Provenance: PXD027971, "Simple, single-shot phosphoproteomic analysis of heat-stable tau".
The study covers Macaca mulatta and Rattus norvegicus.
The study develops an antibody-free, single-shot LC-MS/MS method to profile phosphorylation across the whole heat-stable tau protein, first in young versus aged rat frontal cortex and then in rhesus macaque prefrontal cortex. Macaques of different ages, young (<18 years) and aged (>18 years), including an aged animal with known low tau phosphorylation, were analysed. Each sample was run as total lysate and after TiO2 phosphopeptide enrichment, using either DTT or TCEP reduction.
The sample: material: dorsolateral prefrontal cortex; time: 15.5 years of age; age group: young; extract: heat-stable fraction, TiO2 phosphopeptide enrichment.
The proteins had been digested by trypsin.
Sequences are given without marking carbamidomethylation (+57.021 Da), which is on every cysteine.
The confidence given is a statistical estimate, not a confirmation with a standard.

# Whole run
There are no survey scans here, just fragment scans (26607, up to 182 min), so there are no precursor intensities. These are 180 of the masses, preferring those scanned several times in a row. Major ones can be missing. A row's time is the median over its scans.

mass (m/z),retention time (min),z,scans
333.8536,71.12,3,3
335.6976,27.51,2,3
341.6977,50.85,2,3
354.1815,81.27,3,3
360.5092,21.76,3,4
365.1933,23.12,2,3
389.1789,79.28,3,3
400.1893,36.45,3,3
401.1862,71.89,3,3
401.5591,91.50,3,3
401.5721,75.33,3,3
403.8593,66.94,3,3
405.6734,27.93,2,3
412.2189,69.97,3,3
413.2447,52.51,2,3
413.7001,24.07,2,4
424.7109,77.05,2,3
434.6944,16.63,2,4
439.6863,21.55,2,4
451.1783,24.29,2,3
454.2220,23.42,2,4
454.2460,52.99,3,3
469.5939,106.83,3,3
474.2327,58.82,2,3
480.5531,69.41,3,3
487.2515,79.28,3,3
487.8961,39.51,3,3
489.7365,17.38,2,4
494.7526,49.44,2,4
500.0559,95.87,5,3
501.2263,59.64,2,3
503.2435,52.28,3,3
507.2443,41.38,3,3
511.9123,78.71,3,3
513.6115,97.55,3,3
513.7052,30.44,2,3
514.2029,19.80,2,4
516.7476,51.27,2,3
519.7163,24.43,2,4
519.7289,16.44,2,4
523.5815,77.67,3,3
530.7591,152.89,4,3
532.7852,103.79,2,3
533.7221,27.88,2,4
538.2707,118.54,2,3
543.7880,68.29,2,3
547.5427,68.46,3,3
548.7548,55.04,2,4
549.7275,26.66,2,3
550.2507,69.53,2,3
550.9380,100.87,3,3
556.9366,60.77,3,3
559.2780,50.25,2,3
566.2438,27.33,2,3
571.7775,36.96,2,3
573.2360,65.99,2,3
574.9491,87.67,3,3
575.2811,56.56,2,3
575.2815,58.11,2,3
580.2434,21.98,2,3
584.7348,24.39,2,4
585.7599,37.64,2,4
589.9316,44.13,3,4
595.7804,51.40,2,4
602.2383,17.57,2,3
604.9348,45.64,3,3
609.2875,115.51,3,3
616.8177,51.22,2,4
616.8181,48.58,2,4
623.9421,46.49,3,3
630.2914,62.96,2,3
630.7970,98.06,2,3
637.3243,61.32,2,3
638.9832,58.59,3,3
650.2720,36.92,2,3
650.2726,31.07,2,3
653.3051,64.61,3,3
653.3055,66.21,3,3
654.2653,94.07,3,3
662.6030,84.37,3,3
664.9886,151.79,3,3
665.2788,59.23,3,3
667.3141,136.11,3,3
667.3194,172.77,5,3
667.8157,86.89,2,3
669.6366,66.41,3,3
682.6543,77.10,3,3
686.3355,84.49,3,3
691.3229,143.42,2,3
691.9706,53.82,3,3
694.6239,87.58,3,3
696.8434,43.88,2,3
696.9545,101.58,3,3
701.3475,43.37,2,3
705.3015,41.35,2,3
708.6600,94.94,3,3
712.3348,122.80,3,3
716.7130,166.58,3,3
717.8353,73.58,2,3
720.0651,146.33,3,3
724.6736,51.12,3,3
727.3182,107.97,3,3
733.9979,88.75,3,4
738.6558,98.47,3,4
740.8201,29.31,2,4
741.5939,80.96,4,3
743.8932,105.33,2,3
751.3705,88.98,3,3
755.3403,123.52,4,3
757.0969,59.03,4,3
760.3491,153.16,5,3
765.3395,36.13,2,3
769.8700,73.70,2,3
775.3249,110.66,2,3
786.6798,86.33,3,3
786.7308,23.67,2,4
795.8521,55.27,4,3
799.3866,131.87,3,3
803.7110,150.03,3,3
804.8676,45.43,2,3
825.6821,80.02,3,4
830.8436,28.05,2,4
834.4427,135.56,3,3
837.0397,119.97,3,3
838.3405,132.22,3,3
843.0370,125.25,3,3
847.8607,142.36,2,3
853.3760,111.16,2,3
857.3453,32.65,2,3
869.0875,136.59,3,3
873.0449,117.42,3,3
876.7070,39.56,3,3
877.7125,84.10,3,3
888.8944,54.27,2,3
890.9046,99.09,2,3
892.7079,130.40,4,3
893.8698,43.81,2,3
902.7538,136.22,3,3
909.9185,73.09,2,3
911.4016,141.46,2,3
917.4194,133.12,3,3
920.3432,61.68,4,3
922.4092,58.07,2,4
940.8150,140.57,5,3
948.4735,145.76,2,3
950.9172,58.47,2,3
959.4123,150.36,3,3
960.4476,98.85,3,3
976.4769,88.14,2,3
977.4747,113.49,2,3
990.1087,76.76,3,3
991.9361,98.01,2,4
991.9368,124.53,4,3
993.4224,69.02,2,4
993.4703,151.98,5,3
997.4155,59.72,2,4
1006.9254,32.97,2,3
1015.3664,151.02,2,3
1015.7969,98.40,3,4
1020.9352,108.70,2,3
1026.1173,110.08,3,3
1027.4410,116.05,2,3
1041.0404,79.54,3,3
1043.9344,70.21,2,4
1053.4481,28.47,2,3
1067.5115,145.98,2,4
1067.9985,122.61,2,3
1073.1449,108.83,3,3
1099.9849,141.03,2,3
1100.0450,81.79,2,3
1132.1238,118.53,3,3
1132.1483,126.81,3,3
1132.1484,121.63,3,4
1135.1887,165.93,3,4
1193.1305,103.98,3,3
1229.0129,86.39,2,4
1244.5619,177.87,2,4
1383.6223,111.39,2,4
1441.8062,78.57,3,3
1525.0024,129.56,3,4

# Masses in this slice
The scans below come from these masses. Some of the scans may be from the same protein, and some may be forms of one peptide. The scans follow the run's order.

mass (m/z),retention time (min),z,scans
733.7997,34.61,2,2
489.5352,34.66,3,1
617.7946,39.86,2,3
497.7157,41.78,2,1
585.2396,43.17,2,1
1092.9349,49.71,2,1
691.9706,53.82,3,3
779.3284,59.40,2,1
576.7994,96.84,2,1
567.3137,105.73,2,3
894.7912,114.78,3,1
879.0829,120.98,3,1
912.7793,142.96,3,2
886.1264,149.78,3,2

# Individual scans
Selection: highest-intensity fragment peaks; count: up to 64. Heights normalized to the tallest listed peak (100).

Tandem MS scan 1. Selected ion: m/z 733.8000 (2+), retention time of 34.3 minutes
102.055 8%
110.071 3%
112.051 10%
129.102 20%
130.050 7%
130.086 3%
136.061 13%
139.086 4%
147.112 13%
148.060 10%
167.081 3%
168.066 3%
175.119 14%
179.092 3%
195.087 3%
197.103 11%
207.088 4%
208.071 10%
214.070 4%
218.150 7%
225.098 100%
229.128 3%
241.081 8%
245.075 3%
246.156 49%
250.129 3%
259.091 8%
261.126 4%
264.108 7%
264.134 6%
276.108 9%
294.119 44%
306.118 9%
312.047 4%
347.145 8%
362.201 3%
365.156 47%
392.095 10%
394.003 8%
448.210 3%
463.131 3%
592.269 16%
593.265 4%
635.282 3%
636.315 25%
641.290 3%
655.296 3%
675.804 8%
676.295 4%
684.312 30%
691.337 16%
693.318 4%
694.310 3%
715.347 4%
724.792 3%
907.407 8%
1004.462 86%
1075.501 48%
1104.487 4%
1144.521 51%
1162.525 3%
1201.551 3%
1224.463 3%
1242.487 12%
Best candidate: SHS(+79.97)APSEVGSSDAR, 99%
From: Leucine zipper protein 1 (LUZP1, A0A1D5Q724)
Fragment ions: 102.055 is imm. E | 110.071 is imm. H | 175.119 is y1 | 197.103 is a2 | 207.088 is b2-H2O | 225.098 is b2 | 229.128 is y2-NH3 | 246.156 is y2 | 294.119 is b3-H3PO4 | 365.156 is b4-H3PO4 | 392.095 is b3 | 448.210 is y4 | 463.131 is b4 | 592.269 is y6 | 641.290 is y13-H3PO4++ | 691.337 is y7 | 724.792 is p-H2O++ | 907.407 is y9 | 1004.462 is y10 | 1075.501 is y11 | 1144.521 is y12-H3PO4 | 1242.487 is y12

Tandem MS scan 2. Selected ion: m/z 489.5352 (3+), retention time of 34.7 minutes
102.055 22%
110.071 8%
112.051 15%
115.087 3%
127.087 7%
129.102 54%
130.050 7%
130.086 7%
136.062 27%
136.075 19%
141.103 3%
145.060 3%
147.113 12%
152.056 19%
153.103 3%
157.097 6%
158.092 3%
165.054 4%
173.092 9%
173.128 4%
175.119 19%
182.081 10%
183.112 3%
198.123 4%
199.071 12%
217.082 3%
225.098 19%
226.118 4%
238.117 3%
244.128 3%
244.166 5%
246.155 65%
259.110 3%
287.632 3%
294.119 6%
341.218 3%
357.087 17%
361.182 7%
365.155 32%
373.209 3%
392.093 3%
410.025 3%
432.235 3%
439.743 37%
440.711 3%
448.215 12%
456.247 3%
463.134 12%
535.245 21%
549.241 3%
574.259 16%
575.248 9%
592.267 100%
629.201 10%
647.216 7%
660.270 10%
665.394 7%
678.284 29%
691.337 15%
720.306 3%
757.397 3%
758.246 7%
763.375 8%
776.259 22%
Same neutral mass as scan 1, in a different charge state and at about the same time. Recurring here: scan 1's b2, b3, b4, y1, y2, y4, y6 and y7.
Best candidate: SHS(+79.97)APSEVGSSDAR, 98%
From: Leucine zipper protein 1 (LUZP1, A0A1D5Q724)
Fragment ions: 102.055 is imm. E | 110.071 is imm. H | 129.102 is internal VG-CO | 145.060 is internal GS | 157.097 is internal VG | 158.092 is y1-NH3 | 175.119 is y1 | 199.071 is internal SE-H2O | 217.082 is internal SE | 225.098 is b2 | 226.118 is internal VGS-H2O | 244.128 is internal VGS | 246.155 is y2 | 287.632 is y6-H2O++ | 294.119 is b3-H3PO4 | 361.182 is y3 | 365.155 is b4-H3PO4 | 392.093 is b3 | 448.215 is y4 | 463.134 is b4 | 535.245 is y5 | 549.241 is b6-H3PO4 | 574.259 is y6-H2O | 592.267 is y6 | 629.201 is b6-H2O | 647.216 is b6 | 678.284 is b7-H3PO4 | 691.337 is y7 | 758.246 is b7-H2O | 776.259 is b7

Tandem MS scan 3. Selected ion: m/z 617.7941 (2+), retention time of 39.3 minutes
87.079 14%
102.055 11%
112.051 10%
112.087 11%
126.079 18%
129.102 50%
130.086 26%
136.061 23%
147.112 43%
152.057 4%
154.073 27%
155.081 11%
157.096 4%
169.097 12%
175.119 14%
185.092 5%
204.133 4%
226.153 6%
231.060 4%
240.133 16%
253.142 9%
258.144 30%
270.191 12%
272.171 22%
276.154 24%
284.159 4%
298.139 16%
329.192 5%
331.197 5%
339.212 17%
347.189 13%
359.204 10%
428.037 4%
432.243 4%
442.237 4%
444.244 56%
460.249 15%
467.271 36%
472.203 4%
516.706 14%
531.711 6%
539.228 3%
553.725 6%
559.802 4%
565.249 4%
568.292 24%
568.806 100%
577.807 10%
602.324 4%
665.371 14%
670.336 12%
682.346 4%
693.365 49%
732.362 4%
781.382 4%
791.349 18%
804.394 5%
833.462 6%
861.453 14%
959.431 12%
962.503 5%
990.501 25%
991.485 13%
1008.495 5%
Best candidate: RLS(+79.97)QPEPAEK, 99%
From: Apoptotic chromatin condensation inducer in the nucleus (ACIN1, A0A1D5QZ94)
Fragment ions: 102.055 is imm. E | 112.087 is imm. R-NH3 | 129.102 is y1-H2O | 130.086 is y1-NH3 | 147.112 is y1 | 169.097 is internal PA | 258.144 is y2-H2O | 270.191 is b2 | 276.154 is y2 | 298.139 is internal EPA | 339.212 is b3-H3PO4 | 347.189 is y3 | 444.244 is y4 | 467.271 is b4-H3PO4 | 565.249 is b4 | 568.806 is p-H3PO4++ | 670.336 is y6 | 693.365 is b6-H3PO4 | 791.349 is b6 | 861.453 is b8-H3PO4 | 959.431 is b8 | 990.501 is b9-H3PO4

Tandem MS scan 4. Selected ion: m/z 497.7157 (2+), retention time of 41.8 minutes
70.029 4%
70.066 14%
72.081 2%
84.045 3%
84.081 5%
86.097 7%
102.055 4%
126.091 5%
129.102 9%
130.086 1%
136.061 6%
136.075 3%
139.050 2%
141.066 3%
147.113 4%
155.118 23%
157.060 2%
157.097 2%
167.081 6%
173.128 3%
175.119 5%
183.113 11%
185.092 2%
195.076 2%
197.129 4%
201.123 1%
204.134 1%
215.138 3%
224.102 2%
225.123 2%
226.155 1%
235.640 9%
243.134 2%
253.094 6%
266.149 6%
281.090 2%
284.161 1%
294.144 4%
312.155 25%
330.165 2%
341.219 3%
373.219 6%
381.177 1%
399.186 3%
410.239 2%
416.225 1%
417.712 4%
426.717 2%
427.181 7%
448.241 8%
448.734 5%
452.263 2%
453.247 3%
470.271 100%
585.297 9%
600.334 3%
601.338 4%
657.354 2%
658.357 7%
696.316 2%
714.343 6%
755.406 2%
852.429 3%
Best candidate: S(+79.97)LEDPPTR, 99%
From: Leucine zipper protein 1 (LUZP1, A0A1D5Q724)
Fragment ions: 70.066 is imm. P | 84.045 is imm. E-H2O | 86.097 is imm. L/I | 102.055 is imm. E | 175.119 is y1 | 183.113 is b2-H3PO4 | 215.138 is internal LE-CO | 225.123 is internal LE-H2O | 235.640 is y4++ | 243.134 is internal LE | 253.094 is a2 | 281.090 is b2 | 312.155 is b3-H3PO4 | 373.219 is y3 | 427.181 is b4-H3PO4 | 452.263 is y4-H2O | 453.247 is y4-NH3 | 470.271 is y4 | 585.297 is y5 | 714.343 is y6

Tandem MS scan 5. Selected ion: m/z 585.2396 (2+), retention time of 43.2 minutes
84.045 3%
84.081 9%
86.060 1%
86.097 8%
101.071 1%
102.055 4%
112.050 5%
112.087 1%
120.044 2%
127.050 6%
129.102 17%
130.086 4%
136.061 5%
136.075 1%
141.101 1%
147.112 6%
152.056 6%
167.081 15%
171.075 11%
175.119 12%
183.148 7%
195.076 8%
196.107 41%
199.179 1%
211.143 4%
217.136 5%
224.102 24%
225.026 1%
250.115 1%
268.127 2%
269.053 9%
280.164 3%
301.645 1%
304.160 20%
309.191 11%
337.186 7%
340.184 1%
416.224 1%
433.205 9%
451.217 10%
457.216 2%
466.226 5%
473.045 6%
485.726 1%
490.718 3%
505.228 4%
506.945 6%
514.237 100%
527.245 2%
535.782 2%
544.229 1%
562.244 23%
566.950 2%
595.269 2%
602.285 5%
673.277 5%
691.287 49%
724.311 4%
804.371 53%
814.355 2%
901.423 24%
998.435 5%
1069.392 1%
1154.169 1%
Best candidate: TS(+79.97)PLEEEER, 99%
From: Apoptotic chromatin condensation inducer in the nucleus (ACIN1, A0A1D5QZ94)
Fragment ions: 84.045 is imm. E-H2O | 86.097 is imm. L/I | 102.055 is imm. E | 112.087 is imm. R-NH3 | 171.075 is b2-H3PO4 | 175.119 is y1 | 268.127 is b3-H3PO4 | 269.053 is b2 | 304.160 is y2 | 340.184 is internal PLE | 433.205 is y3 | 451.217 is y7++ | 485.726 is y8-H3PO4++ | 544.229 is y4-H2O | 562.244 is y4 | 673.277 is y5-H2O | 691.287 is y5 | 804.371 is y6 | 901.423 is y7

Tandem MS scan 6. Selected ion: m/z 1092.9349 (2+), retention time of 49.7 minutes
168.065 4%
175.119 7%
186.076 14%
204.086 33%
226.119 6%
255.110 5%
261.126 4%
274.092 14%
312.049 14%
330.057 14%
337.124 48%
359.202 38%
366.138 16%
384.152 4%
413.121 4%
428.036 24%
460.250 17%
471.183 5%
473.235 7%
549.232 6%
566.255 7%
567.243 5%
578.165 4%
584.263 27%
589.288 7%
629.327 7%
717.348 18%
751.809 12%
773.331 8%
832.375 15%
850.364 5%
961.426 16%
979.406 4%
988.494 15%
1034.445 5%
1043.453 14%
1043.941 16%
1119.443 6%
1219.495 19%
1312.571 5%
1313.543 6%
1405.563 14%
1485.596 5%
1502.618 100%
Best candidate: LSEGS(+79.97)QPGEEEEDQETPSR as its M+1 isotope, 60%; else LS(+79.97)EGSQPGEEEEDQETPSR as its M+1 isotope, 40%
From: Apoptotic chromatin condensation inducer in the nucleus (ACIN1, A0A1D5QZ94)
Fragment ions (top candidate): 175.119 is y1 | 226.119 is internal QP | 359.202 is y3 | 460.250 is y4 | 584.263 is b6-H3PO4 | 589.288 is y5 | 717.348 is y6 | 751.809 is y13++ | 832.375 is y7 | 961.426 is y8 | 1219.495 is y10 | 1405.563 is y12 | 1485.596 is y13-NH3 | 1502.618 is y13

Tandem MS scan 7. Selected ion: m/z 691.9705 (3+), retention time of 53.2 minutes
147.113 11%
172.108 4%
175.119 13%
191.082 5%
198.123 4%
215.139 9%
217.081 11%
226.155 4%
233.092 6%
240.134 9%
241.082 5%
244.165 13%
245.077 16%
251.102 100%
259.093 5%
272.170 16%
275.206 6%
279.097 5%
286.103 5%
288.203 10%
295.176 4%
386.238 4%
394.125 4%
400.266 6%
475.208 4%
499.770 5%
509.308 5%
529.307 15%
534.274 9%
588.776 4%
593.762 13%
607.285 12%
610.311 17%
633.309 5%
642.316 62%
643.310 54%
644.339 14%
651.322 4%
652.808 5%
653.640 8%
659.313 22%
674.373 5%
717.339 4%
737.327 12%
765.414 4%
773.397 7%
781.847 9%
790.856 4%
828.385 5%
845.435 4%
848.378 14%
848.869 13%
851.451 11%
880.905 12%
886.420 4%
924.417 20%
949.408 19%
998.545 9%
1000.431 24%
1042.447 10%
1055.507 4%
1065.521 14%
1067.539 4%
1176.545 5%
Best candidate: KSSSISEEKGDS(+79.97)DDEKPR, 99%
From: Apoptotic chromatin condensation inducer in the nucleus (ACIN1, A0A1D5QZ94)
Fragment ions: 175.119 is y1 | 198.123 is b2-H2O | 272.170 is y2 | 400.266 is y3 | 529.307 is y4 | 644.339 is y5 | 659.313 is p-H3PO4+++ | 737.327 is y13-H3PO4++ | 828.385 is y7-H3PO4 | 880.905 is y16-H3PO4++ | 924.417 is y17-H3PO4++ | 1000.431 is y9-H3PO4

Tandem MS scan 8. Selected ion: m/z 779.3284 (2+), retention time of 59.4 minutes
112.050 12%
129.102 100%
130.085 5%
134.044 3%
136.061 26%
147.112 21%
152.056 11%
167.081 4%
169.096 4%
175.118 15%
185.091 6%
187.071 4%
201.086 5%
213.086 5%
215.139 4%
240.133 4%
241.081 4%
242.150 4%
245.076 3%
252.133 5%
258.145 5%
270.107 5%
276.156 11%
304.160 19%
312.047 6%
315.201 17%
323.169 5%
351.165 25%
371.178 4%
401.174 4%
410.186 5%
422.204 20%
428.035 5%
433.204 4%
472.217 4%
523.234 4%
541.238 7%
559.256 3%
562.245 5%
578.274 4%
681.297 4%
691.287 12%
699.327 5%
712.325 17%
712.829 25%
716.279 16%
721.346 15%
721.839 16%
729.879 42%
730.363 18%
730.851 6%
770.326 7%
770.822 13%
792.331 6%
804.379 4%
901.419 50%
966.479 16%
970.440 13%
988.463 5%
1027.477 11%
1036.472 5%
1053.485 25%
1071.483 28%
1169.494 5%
Compared with scan 5, the neutral mass is about 388.18 Da heavier. Recurring here: scan 5's y1, y2, y3, y4, y5, y6 and y7.
Best candidate: EMKTS(+79.97)PLEEEER, 65%; else EMKT(+79.97)SPLEEEER, 30%
From: Apoptotic chromatin condensation inducer in the nucleus (ACIN1, A0A1D5QZ94)
Fragment ions (top candidate): 175.118 is y1 | 304.160 is y2 | 371.178 is b3-H2O | 433.204 is y3 | 472.217 is b4-H2O | 559.256 is b5-H3PO4 | 562.245 is y4 | 691.287 is y5 | 770.326 is p-H2O++ | 770.822 is p-NH3++ | 804.379 is y6 | 901.419 is y7 | 970.440 is y8-H3PO4 | 1027.477 is b9-H3PO4 | 1071.483 is y9-H3PO4

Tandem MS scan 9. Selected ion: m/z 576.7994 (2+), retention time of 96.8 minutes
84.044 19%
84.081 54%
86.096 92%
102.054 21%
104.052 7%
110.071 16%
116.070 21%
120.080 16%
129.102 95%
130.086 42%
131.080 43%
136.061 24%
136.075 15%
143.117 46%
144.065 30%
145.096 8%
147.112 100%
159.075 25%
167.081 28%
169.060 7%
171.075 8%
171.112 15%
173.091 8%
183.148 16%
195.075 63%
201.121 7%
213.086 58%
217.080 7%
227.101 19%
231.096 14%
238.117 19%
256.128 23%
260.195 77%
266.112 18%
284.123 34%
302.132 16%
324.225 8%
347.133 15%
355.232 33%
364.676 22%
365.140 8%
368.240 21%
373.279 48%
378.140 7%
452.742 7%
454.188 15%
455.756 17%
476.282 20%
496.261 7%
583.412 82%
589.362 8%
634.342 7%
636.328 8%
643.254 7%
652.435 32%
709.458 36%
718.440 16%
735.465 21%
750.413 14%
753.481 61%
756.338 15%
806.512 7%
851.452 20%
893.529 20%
Best candidate: (+42.01)-TSATS(+79.97)PIILK, 99%
From: Catenin alpha-2 (CTNNA2, F6YFG3)
Fragment ions: 84.081 is imm. K-NH3 | 86.096 is imm. L/I | 116.070 is a1 | 129.102 is y1-H2O | 130.086 is y1-NH3 | 131.080 is internal SA-CO | 144.065 is b1 | 145.096 is internal AT-CO | 147.112 is y1 | 159.075 is internal SA | 173.091 is internal AT | 213.086 is b2-H2O | 231.096 is b2 | 260.195 is y2 | 284.123 is b3-H2O | 302.132 is b3 | 324.225 is internal PII | 373.279 is y3 | 378.140 is internal S(+79.97)PI | 452.742 is y8-H2O++ | 496.261 is y9-H2O++ | 583.412 is y5 | 652.435 is y6-H3PO4 | 750.413 is y6 | 753.481 is y7-H3PO4 | 851.452 is y7

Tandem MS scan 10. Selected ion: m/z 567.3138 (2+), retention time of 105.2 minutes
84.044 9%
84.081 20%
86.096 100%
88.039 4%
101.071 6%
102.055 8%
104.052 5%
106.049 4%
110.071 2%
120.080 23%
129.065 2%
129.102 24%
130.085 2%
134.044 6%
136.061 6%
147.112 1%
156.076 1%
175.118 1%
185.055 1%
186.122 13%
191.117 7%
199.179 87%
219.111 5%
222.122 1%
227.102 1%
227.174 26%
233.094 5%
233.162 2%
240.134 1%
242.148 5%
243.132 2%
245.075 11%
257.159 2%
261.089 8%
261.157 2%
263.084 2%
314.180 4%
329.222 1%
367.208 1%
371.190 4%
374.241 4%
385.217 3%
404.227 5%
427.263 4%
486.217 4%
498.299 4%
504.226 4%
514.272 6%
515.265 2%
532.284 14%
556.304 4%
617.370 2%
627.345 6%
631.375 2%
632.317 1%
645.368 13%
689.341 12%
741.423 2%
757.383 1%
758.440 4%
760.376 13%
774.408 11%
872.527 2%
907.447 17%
Best candidate: IISPSFDNIK, 45%
From: Polypeptide N-acetylgalactosaminyltransferase (GALNT18, A0A5F8ATE3), if the peptide is right
Fragment ions: 84.081 is imm. K-NH3 | 86.096 is imm. L/I | 88.039 is imm. D | 120.080 is imm. F | 129.102 is y1-H2O | 130.085 is y1-NH3 | 147.112 is y1 | 199.179 is a2 | 227.174 is b2 | 374.241 is y3 | 498.299 is b5 | 627.345 is b6-H2O | 645.368 is b6 | 760.376 is b7 | 907.447 is y8

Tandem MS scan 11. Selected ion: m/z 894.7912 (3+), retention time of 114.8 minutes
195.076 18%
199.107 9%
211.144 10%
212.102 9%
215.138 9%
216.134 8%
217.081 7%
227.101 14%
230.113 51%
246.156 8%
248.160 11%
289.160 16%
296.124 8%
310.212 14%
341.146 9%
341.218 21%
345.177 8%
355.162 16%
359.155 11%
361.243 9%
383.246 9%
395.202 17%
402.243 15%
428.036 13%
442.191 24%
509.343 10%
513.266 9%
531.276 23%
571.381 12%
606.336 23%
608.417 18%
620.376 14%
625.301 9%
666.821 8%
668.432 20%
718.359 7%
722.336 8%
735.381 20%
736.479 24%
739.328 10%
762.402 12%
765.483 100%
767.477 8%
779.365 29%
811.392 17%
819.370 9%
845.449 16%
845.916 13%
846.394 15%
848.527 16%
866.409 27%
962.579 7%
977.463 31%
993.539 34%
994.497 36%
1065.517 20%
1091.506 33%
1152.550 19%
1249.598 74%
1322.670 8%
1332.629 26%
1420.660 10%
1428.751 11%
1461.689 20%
Best candidate: KAPLVVQPEQTASEEET(+79.97)PPPLLTK, 85%; else KAPLVVQPEQTAS(+79.97)EEETPPPLLTK, 5%
From: Apoptotic chromatin condensation inducer in the nucleus (ACIN1, A0A1D5QZ94)
Fragment ions (top candidate): 248.160 is y2 | 310.212 is internal PLV | 341.146 is internal EQT-H2O | 355.162 is internal QPE | 359.155 is internal EQT | 361.243 is y3 | 383.246 is y7++ | 509.343 is b5 | 571.381 is y5 | 608.417 is b6 | 668.432 is y6 | 765.483 is y7 | 848.527 is y8-H3PO4 | 1152.550 is b21-H2O++ | 1322.670 is y12-H3PO4 | 1420.660 is y12

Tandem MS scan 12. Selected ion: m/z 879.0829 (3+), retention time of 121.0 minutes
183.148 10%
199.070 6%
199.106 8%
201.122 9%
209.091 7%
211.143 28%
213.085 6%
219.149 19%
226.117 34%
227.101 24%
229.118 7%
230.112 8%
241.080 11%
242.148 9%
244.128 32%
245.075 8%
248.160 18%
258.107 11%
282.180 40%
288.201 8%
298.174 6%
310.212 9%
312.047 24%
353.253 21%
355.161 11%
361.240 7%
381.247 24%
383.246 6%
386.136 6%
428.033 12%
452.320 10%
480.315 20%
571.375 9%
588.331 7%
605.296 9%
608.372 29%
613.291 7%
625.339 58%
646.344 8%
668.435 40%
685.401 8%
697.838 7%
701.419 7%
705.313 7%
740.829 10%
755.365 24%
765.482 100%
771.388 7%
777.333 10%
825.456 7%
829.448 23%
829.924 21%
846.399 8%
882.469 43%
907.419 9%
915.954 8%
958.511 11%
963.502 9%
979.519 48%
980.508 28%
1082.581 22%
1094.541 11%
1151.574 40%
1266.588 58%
Best candidate: APLVVQPEQTAS(+79.97)EEET(+79.97)PPPLLTK as its M+1 isotope, 60%; else APLVVQPEQT(+79.97)ASEEET(+79.97)PPPLLTK as its M+1 isotope, 20%; else APLVVQPEQT(+79.97)AS(+79.97)EEETPPPLLTK as its M+1 isotope, 10%
From: Apoptotic chromatin condensation inducer in the nucleus (ACIN1, A0A1D5QZ94)
Fragment ions (top candidate): 248.160 is y2 | 282.180 is b3 | 310.212 is internal PLV | 353.253 is a4 | 355.161 is internal QPE | 361.240 is y3 | 381.247 is b4 | 383.246 is y7++ | 452.320 is a5 | 480.315 is b5 | 571.375 is y5 | 608.372 is b6 | 668.435 is y6 | 765.482 is y7 | 777.333 is y13-H2O++

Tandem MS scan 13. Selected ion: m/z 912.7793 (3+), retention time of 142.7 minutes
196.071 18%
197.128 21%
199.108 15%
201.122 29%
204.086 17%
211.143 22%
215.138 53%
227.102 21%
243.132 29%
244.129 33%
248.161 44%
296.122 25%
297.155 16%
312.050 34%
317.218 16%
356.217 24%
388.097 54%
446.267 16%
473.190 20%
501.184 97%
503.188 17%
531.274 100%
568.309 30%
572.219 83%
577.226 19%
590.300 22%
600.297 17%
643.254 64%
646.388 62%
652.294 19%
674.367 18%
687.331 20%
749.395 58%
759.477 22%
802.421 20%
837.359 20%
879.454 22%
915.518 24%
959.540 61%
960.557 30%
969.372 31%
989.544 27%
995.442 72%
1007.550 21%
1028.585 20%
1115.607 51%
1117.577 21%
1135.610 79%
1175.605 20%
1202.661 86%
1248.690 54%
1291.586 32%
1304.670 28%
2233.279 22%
Best candidate: ELLVSQHTVQLVGGLS(+79.97)PLSS(+79.97)PADTK, 85%
From: Apoptotic chromatin condensation inducer in the nucleus (ACIN1, A0A1D5QZ94)
Fragment ions: 215.138 is a2 | 243.132 is b2 | 248.161 is y2 | 356.217 is b3 | 531.274 is y5 | 568.309 is b10++ | 600.297 is y6-H3PO4 | 687.331 is y7-H3PO4 | 989.544 is b9-H2O | 995.442 is y9 | 1007.550 is b9 | 1135.610 is b10 | 1248.690 is b11 | 1291.586 is y13-H3PO4

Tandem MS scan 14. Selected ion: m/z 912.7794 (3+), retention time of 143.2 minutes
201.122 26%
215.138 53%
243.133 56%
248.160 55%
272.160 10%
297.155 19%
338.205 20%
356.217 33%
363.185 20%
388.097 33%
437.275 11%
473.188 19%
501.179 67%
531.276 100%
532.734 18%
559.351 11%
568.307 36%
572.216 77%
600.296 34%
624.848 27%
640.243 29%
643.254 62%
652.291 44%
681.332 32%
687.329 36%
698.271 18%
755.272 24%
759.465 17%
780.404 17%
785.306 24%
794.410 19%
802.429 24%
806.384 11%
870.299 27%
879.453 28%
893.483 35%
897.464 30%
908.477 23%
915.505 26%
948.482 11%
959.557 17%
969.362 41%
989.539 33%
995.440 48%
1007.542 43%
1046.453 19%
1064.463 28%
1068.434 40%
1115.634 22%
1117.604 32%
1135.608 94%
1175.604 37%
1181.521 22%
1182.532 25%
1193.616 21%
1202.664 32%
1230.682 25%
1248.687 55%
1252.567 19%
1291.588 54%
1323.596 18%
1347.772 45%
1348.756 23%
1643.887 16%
Same precursor as scan 13. Recurring here: that scan's b3, b9, b10, b10++, b11, y2, y5 and y9.
Best candidate: ELLVSQHTVQLVGGLS(+79.97)PLSS(+79.97)PADTK, 99%
From: Apoptotic chromatin condensation inducer in the nucleus (ACIN1, A0A1D5QZ94)
Fragment ions: 201.122 is internal TV | 215.138 is a2 | 243.133 is b2 | 248.160 is y2 | 338.205 is b3-H2O | 356.217 is b3 | 363.185 is y3 | 437.275 is b4-H2O | 531.276 is y5 | 532.734 is y10-H3PO4++ | 568.307 is b10++ | 600.296 is y6-H3PO4 | 624.848 is b11++ | 687.329 is y7-H3PO4 | 698.271 is y6 | 785.306 is y7 | 897.464 is y9-H3PO4 | 908.477 is b8 | 989.539 is b9-H2O | 995.440 is y9 | 1007.542 is b9 | 1064.463 is y10-H3PO4 | 1117.604 is b10-H2O | 1135.608 is b10 | 1182.532 is y22-NH3++ | 1230.682 is b11-H2O | 1248.687 is b11 | 1291.588 is y13-H3PO4 | 1347.772 is b12 | 1643.887 is b16-H3PO4

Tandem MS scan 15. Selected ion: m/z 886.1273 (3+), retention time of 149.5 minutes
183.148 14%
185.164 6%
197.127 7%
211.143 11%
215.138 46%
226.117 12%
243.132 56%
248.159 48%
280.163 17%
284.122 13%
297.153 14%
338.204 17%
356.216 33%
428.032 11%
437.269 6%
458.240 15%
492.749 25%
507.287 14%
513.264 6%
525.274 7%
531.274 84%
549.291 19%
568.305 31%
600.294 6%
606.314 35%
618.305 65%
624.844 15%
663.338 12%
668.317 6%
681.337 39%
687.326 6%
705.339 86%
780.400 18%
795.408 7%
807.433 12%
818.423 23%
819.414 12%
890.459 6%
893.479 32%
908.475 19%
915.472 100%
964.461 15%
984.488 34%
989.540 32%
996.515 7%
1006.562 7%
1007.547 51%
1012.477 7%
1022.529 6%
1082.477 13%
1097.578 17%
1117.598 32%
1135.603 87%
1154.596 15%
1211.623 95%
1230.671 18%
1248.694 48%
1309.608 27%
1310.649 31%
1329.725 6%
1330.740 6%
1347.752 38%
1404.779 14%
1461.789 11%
Against scan 13, the neutral mass is about 79.96 Da lighter. Shared peaks include that scan's b2, b3, b9, b10, b10++, b11, y2 and y5. Shifted by that mass: scan 13's y9 to 915.472.
Best candidate: ELLVSQHTVQLVGGLS(+79.97)PLSSPADTK, 99%
From: Apoptotic chromatin condensation inducer in the nucleus (ACIN1, A0A1D5QZ94)
Fragment ions: 183.148 is internal PL-CO | 211.143 is internal PL | 215.138 is a2 | 243.132 is b2 | 248.159 is y2 | 284.122 is internal PAD | 338.204 is b3-H2O | 356.216 is b3 | 437.269 is b4-H2O | 458.240 is y9++ | 492.749 is y10-H3PO4++ | 513.264 is y5-H2O | 531.274 is y5 | 549.291 is y11-H3PO4++ | 568.305 is b10++ | 600.294 is y6-H2O | 606.314 is y13-H3PO4++ | 618.305 is y6 | 624.844 is b11++ | 687.326 is y7-H2O | 705.339 is y7 | 807.433 is b7 | 818.423 is y8 | 890.459 is b8-H2O | 908.475 is b8 | 915.472 is y9 | 984.488 is y10-H3PO4 | 989.540 is b9-H2O | 1007.547 is b9 | 1082.477 is y10 | 1097.578 is y11-H3PO4 | 1117.598 is b10-H2O | 1135.603 is b10 | 1154.596 is y12-H3PO4 | 1211.623 is y13-H3PO4 | 1230.671 is b11-H2O | 1248.694 is b11 | 1309.608 is y13 | 1330.740 is b12-NH3 | 1347.752 is b12 | 1404.779 is b13 | 1461.789 is b14

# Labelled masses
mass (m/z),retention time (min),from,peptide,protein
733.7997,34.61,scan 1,SHS(+79.97)APSEVGSSDAR,LUZP1
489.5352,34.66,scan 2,SHS(+79.97)APSEVGSSDAR,LUZP1
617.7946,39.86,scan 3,RLS(+79.97)QPEPAEK,ACIN1
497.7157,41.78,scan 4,S(+79.97)LEDPPTR,LUZP1
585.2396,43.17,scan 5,TS(+79.97)PLEEEER,ACIN1
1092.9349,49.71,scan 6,LSEGS(+79.97)QPGEEEEDQETPSR as its M+1 isotope (site uncertain),ACIN1
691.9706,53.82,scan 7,KSSSISEEKGDS(+79.97)DDEKPR,ACIN1
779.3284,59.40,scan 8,EMKTS(+79.97)PLEEEER (site uncertain),ACIN1
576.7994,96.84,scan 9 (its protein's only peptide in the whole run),(+42.01)-TSATS(+79.97)PIILK,CTNNA2 (rests on one peptide)
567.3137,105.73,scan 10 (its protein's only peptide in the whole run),IISPSFDNIK (only a guess),"GALNT18, if the peptide is right (rests on one peptide)"
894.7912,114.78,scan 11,KAPLVVQPEQTASEEET(+79.97)PPPLLTK (site uncertain),ACIN1
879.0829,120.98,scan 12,APLVVQPEQTAS(+79.97)EEET(+79.97)PPPLLTK as its M+1 isotope (site uncertain),ACIN1
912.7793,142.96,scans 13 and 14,ELLVSQHTVQLVGGLS(+79.97)PLSS(+79.97)PADTK,ACIN1
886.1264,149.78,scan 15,ELLVSQHTVQLVGGLS(+79.97)PLSSPADTK,ACIN1

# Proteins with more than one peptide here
- Scans 1, 2 and 4: 2 peptides of Leucine zipper protein 1 (LUZP1, A0A1D5Q724). These scans cover residues 903-916 and 932-939 of its 1075 residues.
- Scans 3, 5, 6, 7, 8, 11, 12, 13, 14 and 15: 8 peptides of Apoptotic chromatin condensation inducer in the nucleus (ACIN1, A0A1D5QZ94). These scans cover residues 205-222, 239-257, 360-371, 397-420, 462-486 and 707-716 of its 1340 residues.